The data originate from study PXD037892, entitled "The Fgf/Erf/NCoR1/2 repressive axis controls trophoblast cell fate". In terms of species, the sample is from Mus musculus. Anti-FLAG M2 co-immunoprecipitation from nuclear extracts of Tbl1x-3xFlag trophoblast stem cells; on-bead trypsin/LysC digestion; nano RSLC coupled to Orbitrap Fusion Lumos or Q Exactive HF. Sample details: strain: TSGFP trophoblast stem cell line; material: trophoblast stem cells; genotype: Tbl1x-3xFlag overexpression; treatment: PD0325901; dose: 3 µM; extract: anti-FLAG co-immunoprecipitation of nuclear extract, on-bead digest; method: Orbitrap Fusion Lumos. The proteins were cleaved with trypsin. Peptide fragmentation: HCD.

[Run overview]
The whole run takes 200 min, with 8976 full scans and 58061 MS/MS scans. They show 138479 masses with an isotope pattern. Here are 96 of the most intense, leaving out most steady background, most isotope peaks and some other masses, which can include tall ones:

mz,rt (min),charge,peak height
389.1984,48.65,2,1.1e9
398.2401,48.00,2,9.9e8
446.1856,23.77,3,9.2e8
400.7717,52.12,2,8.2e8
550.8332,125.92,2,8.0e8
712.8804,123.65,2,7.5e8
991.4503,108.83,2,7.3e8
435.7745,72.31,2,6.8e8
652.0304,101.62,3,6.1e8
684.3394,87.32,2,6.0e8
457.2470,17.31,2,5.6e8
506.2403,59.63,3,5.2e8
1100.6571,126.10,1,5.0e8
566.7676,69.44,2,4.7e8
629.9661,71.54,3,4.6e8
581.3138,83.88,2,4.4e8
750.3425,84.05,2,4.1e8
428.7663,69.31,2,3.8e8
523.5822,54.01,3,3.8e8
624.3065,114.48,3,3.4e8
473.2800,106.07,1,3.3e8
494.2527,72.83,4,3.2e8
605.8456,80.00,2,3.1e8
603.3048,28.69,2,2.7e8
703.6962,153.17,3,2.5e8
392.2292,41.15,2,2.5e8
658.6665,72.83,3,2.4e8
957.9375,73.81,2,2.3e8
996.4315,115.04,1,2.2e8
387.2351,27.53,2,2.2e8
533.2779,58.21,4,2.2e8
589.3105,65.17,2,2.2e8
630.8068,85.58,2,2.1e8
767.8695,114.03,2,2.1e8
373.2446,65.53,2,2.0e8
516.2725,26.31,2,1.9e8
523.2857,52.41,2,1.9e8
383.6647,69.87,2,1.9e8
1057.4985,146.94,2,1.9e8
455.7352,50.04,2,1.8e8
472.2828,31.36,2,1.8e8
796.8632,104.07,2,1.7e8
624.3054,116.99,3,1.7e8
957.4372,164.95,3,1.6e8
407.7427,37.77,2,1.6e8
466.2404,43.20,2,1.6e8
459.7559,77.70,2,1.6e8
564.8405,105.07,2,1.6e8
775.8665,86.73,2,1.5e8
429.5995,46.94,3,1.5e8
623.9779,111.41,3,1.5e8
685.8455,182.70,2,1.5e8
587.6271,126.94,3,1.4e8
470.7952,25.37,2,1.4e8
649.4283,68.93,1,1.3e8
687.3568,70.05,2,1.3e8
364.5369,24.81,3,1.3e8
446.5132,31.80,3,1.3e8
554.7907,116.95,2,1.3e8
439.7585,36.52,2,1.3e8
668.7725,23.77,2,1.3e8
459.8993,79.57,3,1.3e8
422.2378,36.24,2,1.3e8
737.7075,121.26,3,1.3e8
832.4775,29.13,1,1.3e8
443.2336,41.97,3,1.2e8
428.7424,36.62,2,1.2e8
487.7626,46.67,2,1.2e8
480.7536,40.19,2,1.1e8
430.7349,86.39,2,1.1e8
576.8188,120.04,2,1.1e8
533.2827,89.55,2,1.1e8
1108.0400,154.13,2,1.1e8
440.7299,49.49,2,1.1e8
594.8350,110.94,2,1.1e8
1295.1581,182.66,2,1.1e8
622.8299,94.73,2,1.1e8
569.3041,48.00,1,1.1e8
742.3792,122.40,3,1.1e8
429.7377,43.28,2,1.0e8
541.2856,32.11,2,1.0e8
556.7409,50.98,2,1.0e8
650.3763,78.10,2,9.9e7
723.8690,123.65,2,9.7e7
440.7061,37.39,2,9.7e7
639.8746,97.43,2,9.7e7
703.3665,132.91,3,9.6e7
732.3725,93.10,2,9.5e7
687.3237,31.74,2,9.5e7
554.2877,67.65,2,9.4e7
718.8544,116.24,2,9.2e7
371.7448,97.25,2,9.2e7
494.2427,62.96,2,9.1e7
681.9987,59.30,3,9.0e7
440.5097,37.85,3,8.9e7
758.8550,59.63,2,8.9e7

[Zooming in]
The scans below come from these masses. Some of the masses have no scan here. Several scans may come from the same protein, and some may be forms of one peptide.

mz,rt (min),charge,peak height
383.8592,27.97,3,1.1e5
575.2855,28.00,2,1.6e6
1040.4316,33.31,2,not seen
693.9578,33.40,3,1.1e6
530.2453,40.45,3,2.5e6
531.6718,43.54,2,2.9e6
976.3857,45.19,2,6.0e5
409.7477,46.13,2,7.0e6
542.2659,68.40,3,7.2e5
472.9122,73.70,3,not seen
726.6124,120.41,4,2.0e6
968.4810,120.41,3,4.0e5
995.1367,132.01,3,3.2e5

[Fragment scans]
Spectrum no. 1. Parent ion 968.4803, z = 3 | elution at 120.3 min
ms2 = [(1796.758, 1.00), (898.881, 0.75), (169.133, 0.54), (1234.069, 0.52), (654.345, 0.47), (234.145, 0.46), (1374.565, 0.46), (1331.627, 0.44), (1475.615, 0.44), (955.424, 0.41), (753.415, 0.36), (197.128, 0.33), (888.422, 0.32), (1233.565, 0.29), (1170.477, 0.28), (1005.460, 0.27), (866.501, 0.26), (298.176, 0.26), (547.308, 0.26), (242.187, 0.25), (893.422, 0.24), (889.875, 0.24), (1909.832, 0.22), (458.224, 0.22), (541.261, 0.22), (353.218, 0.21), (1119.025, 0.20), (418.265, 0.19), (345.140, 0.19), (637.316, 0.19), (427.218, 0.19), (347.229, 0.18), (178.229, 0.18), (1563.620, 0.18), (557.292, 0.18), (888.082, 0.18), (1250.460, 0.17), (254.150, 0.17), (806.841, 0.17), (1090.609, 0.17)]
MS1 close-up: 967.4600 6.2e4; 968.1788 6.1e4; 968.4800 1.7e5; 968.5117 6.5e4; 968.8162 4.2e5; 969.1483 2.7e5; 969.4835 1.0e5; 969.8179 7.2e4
What it could be:
#1 IKPVTENLVLPSHTGFC(+45.99)QSSGDEALSK (prob. 99%)
Peaks accounted for: y17+ 1796.758, y17++ 898.881, internal-PV-CO 169.133, y23++ isotope 1234.069, internal-PVTENL 654.345, y2+ 234.145, y13+ 1374.565, y25++ 1331.627, y14+ 1475.615, y18++ 955.424, internal-PV 197.128, y25+++ isotope 888.422, y23++ 1233.565, y11+ 1170.477, internal-PVT 298.176, y5+ 547.308, b2+ 242.187, y9+ 893.422, y17-H2O++ 889.875, y18+ 1909.832, internal-TENL 458.224, internal-PVTEN 541.261, y4+ 418.265, internal-TEN 345.140, internal-PVTE 427.218, y3+ 347.229, y25+++ 888.082, y15++ 806.841

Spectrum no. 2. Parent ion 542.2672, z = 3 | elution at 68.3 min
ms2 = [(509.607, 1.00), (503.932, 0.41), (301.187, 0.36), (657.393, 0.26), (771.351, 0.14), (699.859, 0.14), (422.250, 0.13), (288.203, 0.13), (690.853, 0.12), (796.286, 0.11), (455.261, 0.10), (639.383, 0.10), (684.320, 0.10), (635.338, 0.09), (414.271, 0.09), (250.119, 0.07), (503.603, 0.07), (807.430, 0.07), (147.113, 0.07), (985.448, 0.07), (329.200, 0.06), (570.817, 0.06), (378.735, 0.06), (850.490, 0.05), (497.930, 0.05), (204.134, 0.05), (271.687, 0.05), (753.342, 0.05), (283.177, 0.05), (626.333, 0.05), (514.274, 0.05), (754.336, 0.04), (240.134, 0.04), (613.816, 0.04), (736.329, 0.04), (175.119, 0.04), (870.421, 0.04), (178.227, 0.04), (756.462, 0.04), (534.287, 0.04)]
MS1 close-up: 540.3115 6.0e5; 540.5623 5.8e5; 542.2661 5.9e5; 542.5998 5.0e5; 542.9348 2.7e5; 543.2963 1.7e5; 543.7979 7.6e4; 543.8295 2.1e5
What it could be:
#1 KEELS(+79.97)DSVDKLPGK (prob. 95%)
Peaks accounted for: prec-H3PO4+++ 509.607, y3+ 301.187, y6+ 657.393, b7-H3PO4+ 771.351, y13-H3PO4++ 699.859, y8++ 422.250, b13-H3PO4++ 690.853, y6-H2O+ 639.383, y12++ 684.320, y12-H3PO4++ 635.338, y4+ 414.271, y1+ 147.113, b9-H3PO4+ 985.448, y6++ 329.200, y11-H3PO4++ 570.817, y7++ 378.735, y2+ 204.134, y5++ 271.687, y3-H2O+ 283.177, y10-H3PO4++ 514.274, b2-H2O+ 240.134, b11-H3PO4++ 613.816, b8-H3PO4+ 870.421, y7+ 756.462

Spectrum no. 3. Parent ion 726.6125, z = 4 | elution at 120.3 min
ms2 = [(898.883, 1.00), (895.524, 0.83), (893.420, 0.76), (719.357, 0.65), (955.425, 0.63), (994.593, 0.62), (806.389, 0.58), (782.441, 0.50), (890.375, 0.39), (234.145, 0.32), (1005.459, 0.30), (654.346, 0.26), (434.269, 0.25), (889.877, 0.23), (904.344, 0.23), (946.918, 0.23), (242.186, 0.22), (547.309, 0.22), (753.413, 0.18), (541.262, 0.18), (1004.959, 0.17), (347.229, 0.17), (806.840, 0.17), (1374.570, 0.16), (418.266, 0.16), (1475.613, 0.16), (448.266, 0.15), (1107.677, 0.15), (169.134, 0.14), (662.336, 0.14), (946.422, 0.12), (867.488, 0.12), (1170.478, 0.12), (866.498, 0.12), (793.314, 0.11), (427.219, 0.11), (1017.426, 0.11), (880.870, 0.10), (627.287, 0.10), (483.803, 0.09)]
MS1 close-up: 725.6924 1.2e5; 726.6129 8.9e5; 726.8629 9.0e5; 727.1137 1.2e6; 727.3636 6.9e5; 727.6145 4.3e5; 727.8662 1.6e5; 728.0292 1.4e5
The same neutral mass as scan 1, in a different charge state and at about the same time. Recurring here: scan 1's y5+, y9+, y11+, y13+, y14+, y15++, y17++ and y18++.
What it could be:
#1 IKPVTENLVLPSHTGFC(+45.99)QSSGDEALSK (prob. 99%)
Peaks accounted for: y17++ 898.883, b8+ 895.524, y9+ 893.420, y7+ 719.357, y18++ 955.425, b9+ 994.593, y8+ 806.389, b7+ 782.441, y17-NH3++ 890.375, y2+ 234.145, y19++ isotope 1005.459, internal-PVTENL 654.346, y17-H2O++ 889.877, y18-NH3++ 946.918, b2+ 242.186, y5+ 547.309, internal-PVTEN 541.262, y19++ 1004.959, y3+ 347.229, y15++ 806.840, y13+ 1374.570, y4+ 418.266, y14+ 1475.613, b8++ 448.266, b10+ 1107.677, y6+ 662.336, y18-H2O++ 946.422, b16++ 867.488, y11+ 1170.478, internal-PVTE 427.219, internal-PSHTGF 627.287

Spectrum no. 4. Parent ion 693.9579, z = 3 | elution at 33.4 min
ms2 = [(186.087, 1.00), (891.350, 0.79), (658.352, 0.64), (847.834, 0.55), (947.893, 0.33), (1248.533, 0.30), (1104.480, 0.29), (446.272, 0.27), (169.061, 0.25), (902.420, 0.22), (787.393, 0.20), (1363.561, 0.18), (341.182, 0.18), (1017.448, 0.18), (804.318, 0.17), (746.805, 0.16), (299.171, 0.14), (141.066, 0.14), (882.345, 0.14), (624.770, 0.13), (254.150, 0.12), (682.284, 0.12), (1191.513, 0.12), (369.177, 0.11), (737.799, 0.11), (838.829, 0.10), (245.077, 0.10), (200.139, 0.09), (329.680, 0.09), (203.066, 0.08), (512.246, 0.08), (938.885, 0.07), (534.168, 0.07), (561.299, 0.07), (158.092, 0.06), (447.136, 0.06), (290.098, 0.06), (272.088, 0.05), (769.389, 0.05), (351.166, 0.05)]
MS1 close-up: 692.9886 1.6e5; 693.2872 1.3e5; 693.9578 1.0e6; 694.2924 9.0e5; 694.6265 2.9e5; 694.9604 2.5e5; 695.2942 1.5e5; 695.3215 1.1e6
What it could be:
#1 ANLSSDEDGSSDDEPDGGGKK (prob. 99%)
Peaks accounted for: b2+ 186.087, y18++ 891.350, y7+ 658.352, y17++ 847.834, y19++ 947.893, y13+ 1248.533, y11+ 1104.480, y5+ 446.272, b2-NH3+ 169.061, y9+ 902.420, y8+ 787.393, y14+ 1363.561, y10+ 1017.448, y16++ 804.318, y15++ 746.805, b3+ 299.171, y18-H2O++ 882.345, y13++ 624.770, y14++ 682.284, y12+ 1191.513, b4-NH3+ 369.177, y15-H2O++ 737.799, y17-H2O++ 838.829, internal-DE 245.077, y7++ 329.680, internal-SD 203.066, internal-PDGGGK 512.246, y19-H2O++ 938.885, y6+ 561.299, a2+ 158.092, internal-SDED 447.136, internal-SSD 290.098, internal-SSD-H2O 272.088, y8-H2O+ 769.389

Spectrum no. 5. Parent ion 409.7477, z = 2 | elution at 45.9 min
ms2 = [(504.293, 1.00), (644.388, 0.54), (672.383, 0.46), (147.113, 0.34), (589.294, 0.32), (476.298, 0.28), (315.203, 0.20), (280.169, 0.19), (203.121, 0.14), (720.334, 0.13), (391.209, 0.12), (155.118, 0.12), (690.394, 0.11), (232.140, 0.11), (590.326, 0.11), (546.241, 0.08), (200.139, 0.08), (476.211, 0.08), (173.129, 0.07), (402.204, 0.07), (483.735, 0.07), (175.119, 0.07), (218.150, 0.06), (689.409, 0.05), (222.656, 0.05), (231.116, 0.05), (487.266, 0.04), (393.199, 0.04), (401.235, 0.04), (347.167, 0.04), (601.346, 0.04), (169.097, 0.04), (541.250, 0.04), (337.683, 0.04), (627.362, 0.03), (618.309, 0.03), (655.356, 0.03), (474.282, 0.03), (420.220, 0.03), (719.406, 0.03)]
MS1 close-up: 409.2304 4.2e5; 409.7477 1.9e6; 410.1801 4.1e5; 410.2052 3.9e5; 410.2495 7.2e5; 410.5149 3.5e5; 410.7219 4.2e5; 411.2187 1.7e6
What it could be:
#1 RFSLPAK (prob. 98%)
Peaks accounted for: b4+ 504.293, a6+ 644.388, b6+ 672.383, y1+ 147.113, a4+ 476.298, y3+ 315.203, b3+ 391.209, y2-H2O+ 200.139, y2+ 218.150, b4-NH3+ 487.266, prec-NH3++ 401.235, b5+ 601.346, internal-PA 169.097, b6-NH3+ 655.356

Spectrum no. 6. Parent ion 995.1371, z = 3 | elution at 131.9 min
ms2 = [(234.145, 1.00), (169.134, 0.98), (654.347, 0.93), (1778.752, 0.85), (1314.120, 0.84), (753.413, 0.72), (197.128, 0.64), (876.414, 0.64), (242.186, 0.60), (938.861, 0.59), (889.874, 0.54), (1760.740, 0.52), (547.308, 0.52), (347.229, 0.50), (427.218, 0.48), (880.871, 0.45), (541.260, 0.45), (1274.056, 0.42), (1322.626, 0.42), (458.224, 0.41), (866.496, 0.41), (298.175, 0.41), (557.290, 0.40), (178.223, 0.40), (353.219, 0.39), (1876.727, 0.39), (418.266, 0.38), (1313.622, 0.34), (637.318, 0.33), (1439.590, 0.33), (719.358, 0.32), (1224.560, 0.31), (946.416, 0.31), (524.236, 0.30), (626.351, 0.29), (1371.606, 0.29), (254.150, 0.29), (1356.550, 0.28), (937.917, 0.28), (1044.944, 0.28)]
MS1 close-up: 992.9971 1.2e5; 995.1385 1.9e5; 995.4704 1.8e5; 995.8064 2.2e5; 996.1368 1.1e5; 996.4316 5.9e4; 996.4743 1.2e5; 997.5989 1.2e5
What it could be:
#1 IKPVTENLVLPSHTGFC(+45.99)QS(+79.97)SGDEALSK (prob. 45%)
#2 IKPVTENLVLPSHTGFC(+45.99)QSS(+79.97)GDEALSK (prob. 40%)
Peaks accounted for, taking the likeliest candidate: y2+ 234.145, internal-PVTENL 654.347, y17-H3PO4+ 1778.752, b2+ 242.186, y17++ 938.861, y17-H3PO4++ 889.874, y5+ 547.308, y3+ 347.229, internal-PVTE 427.218, internal-PVTEN 541.260, y25-H3PO4++ 1322.626, internal-TENL 458.224, internal-PVT 298.175, y17+ 1876.727, y4+ 418.266, y7+ 719.358, y23-H3PO4++ 1224.560, y18-H3PO4++ 946.416, y25++ 1371.606, y13-H3PO4+ 1356.550, y19++ 1044.944

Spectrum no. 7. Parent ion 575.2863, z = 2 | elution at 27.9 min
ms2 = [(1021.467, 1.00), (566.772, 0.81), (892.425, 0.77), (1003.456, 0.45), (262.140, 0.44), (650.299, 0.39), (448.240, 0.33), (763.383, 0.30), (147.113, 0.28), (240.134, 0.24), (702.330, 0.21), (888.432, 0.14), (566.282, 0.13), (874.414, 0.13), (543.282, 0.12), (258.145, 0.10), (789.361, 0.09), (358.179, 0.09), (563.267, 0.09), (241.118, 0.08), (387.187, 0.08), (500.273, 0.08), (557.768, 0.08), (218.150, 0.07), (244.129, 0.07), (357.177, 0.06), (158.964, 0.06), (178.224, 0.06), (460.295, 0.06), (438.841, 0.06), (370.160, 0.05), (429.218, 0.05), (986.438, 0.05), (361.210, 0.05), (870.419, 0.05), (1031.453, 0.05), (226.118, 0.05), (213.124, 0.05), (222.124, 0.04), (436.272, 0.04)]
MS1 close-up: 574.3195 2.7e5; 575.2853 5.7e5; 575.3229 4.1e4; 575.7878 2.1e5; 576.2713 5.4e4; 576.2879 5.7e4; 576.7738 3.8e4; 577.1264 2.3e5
What it could be:
#1 KEELSDSVDK (prob. 99%)
Peaks accounted for: y9+ 1021.467, prec-NH3++ 566.772, y8+ 892.425, b9+ 1003.456, y2+ 262.140, y6+ 650.299, y4+ 448.240, y7+ 763.383, y1+ 147.113, b2-H2O+ 240.134, b6+ 702.330, b8+ 888.432, prec-H2O++ 566.282, y8-H2O+ 874.414, b2+ 258.145, b7+ 789.361, y5+ 563.267, b2-NH3+ 241.118, b3+ 387.187, b4+ 500.273, y2-H2O+ 244.129, b3-NH3+ 370.160, b9-NH3+ 986.438, y3+ 361.210, b8-H2O+ 870.419

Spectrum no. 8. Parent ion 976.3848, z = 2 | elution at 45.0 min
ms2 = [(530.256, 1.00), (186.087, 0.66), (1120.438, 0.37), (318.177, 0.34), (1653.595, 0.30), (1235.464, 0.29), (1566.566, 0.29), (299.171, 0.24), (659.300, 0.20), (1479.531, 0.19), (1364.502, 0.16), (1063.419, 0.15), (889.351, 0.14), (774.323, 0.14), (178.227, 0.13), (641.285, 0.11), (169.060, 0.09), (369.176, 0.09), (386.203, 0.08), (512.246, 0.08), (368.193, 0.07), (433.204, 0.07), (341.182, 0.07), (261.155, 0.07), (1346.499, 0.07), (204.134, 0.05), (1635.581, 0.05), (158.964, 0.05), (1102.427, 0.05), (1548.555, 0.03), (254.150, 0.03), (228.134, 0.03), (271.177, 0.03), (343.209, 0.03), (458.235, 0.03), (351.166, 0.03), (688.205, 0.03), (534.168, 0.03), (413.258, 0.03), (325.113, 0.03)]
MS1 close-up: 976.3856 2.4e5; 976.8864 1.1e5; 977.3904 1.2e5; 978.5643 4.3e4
Against scan 4, the neutral mass is about 128.10 Da lighter. Recurring here: scan 4's b2+ and b3+. Shifted by that mass: that scan's y5+ to 318.177 (y4+ here), y6+ to 433.204 (y5+ here), y7+ to 530.256 (y6+ here), y8+ to 659.300 (y7+ here), y9+ to 774.323 (y8+ here).
What it could be:
#1 ANLSSDEDGSSDDEPDGGGK (prob. 99%)
Peaks accounted for: y6+ 530.256, b2+ 186.087, y12+ 1120.438, y4+ 318.177, y17+ 1653.595, y13+ 1235.464, y16+ 1566.566, b3+ 299.171, y7+ 659.300, y15+ 1479.531, y14+ 1364.502, b11+ 1063.419, b9+ 889.351, y8+ 774.323, y7-H2O+ 641.285, b2-NH3+ 169.060, b4-NH3+ 369.176, b4+ 386.203, y6-H2O+ 512.246, b4-H2O+ 368.193, y5+ 433.204, y3+ 261.155, y14-H2O+ 1346.499, y2+ 204.134, y17-H2O+ 1635.581, y12-H2O+ 1102.427, y16-H2O+ 1548.555, internal-NL 228.134, a3+ 271.177

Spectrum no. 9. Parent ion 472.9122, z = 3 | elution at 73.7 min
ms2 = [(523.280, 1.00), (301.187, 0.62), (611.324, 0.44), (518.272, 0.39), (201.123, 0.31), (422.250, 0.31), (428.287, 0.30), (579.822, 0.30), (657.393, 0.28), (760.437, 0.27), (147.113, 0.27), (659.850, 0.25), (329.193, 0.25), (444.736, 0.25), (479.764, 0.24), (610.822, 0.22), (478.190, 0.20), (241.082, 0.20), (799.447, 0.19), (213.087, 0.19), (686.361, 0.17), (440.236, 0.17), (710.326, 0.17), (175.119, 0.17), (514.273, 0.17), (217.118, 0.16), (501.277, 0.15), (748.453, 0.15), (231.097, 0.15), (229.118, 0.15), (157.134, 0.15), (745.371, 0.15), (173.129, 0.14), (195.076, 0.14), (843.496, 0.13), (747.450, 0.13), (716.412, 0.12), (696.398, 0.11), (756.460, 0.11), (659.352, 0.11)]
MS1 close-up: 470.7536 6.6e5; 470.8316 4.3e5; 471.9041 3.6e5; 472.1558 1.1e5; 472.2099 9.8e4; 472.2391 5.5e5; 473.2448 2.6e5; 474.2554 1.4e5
Relative to scan 2, the neutral mass is about 208.07 Da lighter. Shared peaks include scan 2's y1+, y3+, y6+, y7+ and y8++.
What it could be:
#1 EELSDSVDKLPGK (prob. 99%)
Peaks accounted for: y10++ 523.280, y3+ 301.187, internal-LS 201.123, y8++ 422.250, y11++ 579.822, y6+ 657.393, y1+ 147.113, y9++ 479.764, b2-H2O+ 241.082, y10-H2O++ 514.273, a2+ 231.097, internal-LS-CO 173.129, y8+ 843.496, y7+ 756.460

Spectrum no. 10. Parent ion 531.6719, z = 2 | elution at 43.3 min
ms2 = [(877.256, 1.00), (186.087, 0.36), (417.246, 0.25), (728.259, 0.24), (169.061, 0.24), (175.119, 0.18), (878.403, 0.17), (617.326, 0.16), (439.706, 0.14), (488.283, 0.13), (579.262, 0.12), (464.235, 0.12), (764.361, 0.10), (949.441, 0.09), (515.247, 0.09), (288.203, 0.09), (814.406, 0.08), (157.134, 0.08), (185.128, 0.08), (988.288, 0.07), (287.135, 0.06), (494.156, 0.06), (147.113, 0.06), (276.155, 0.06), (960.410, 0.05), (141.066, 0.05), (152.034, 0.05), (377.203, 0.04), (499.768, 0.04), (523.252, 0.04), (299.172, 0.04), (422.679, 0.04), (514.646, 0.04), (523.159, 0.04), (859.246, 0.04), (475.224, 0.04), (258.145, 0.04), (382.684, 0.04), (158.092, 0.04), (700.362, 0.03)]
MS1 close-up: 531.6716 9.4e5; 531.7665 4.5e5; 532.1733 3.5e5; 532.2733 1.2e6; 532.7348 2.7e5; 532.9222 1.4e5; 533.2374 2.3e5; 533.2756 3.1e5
What it could be:
#1 GQC(+45.99)C(+45.99)DSTEK (prob. 99%)
Peaks accounted for: y7+ 877.256, b2+ 186.087, y6+ 728.259, b2-NH3+ 169.061, y5+ 579.262, y4+ 464.235, y8-NH3+ 988.288, y8-H2O++ 494.156, y1+ 147.113, y2+ 276.155, y3+ 377.203, prec-NH3++ 523.159, y7-H2O+ 859.246, y2-H2O+ 258.145, a2+ 158.092
Likely also present: LANM(+15.99)EAEIR, 2+, precursor 531.77. Ions: y1+ 175.119, b2+ 185.128, y2+ 288.203, b3+ 299.172, y3+ 417.246, y4+ 488.283, y5+ 617.326, y6+ 764.361, y7+ 878.403, y8+ 949.441

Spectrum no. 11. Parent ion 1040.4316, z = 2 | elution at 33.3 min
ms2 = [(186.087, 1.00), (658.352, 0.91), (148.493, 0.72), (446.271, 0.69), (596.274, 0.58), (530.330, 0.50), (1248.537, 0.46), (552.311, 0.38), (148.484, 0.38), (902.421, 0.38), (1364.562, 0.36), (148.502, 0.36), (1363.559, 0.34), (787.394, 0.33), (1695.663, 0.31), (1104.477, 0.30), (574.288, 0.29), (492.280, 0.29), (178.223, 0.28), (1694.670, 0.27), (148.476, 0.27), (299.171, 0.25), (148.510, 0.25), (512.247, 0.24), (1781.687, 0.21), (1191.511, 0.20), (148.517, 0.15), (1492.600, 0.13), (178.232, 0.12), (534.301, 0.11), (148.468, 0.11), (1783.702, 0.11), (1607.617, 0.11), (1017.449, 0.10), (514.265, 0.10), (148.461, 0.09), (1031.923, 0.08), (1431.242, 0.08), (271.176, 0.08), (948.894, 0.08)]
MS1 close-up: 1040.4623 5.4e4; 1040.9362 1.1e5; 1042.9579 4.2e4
The same neutral mass as scan 4, in a different charge state and at about the same time. Recurring here: scan 4's y7+, y8+, y9+, y10+, y11+, y12+, y13+ and y14+.
What it could be:
#1 ANLSSDEDGSSDDEPDGGGKK (prob. 99%)
Peaks accounted for: b2+ 186.087, y7+ 658.352, y5+ 446.271, y13+ 1248.537, y9+ 902.421, y14+ isotope 1364.562, y14+ 1363.559, y8+ 787.394, y17+ isotope 1695.663, y11+ 1104.477, y17+ 1694.670, b3+ 299.171, internal-PDGGGK 512.247, y18+ 1781.687, y12+ 1191.511, y15+ 1492.600, y16+ 1607.617, y10+ 1017.449, prec-NH3++ 1031.923, a3+ 271.176

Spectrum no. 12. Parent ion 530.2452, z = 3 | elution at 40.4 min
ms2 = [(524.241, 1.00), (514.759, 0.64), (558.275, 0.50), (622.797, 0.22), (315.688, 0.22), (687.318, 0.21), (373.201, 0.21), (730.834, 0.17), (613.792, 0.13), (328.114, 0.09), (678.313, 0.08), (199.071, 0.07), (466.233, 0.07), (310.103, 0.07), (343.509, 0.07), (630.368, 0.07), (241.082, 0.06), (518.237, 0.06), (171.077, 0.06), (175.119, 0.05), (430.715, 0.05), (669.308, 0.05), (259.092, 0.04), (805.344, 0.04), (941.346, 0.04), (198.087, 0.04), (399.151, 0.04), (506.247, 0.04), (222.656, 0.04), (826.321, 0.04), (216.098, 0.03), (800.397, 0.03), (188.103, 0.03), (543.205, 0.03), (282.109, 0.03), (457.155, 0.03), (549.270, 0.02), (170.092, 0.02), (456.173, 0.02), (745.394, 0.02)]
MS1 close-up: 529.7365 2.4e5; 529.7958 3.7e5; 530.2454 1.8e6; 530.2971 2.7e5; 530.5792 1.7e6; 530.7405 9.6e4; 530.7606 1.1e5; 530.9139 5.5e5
What it could be:
#1 QSEESPADDGELRR (prob. 99%)
Peaks accounted for: prec-H2O+++ 524.241, y9++ 514.759, y10++ 558.275, y11++ 622.797, y5++ 315.688, y12++ 687.318, y6++ 373.201, y13++ 730.834, y11-H2O++ 613.792, b3-NH3+ 328.114, y12-H2O++ 678.313, b2-NH3+ 199.071, y8++ 466.233, y5+ 630.368, internal-EE-H2O 241.082, y1+ 175.119, y7++ 430.715, internal-EE 259.092, b9-H2O+ 941.346, b2-H2O+ 198.087, internal-PADD 399.151, y9-NH3++ 506.247, y3++ 222.656, b8-H2O+ 826.321, b2+ 216.098, a2+ 188.103, b5-H2O+ 543.205, b4-NH3+ 457.155, y10-H2O++ 549.270, b4-H2O+ 456.173, y6+ 745.394

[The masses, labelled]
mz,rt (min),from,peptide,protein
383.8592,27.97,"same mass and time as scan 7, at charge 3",KEELSDSVDK,Atrx
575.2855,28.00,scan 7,KEELSDSVDK,Atrx
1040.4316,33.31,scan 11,ANLSSDEDGSSDDEPDGGGKK,Atrx
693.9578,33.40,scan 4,ANLSSDEDGSSDDEPDGGGKK,Atrx
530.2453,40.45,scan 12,QSEESPADDGELRR,Atrx
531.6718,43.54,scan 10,GQC(+45.99)C(+45.99)DSTEK,Atrx
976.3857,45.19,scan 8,ANLSSDEDGSSDDEPDGGGK,Atrx
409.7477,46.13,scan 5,RFSLPAK,Atrx
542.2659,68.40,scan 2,KEELS(+79.97)DSVDKLPGK,Atrx
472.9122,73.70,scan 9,EELSDSVDKLPGK,Atrx
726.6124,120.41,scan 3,IKPVTENLVLPSHTGFC(+45.99)QSSGDEALSK,Atrx
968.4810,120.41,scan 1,IKPVTENLVLPSHTGFC(+45.99)QSSGDEALSK,Atrx
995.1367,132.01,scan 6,IKPVTENLVLPSHTGFC(+45.99)QS(+79.97)SGDEALSK (site uncertain),Atrx

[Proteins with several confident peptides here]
- Scans 1, 2, 3, 4, 5, 6, 7, 8, 9, 10, 11 and 12: 9 peptides of Transcriptional regulator ATRX (Atrx, Q61687). These scans cover residues 1037-1050, 1073-1079, 1098-1106, 1205-1231, 1261-1281 and 1286-1299 of its 2476 residues.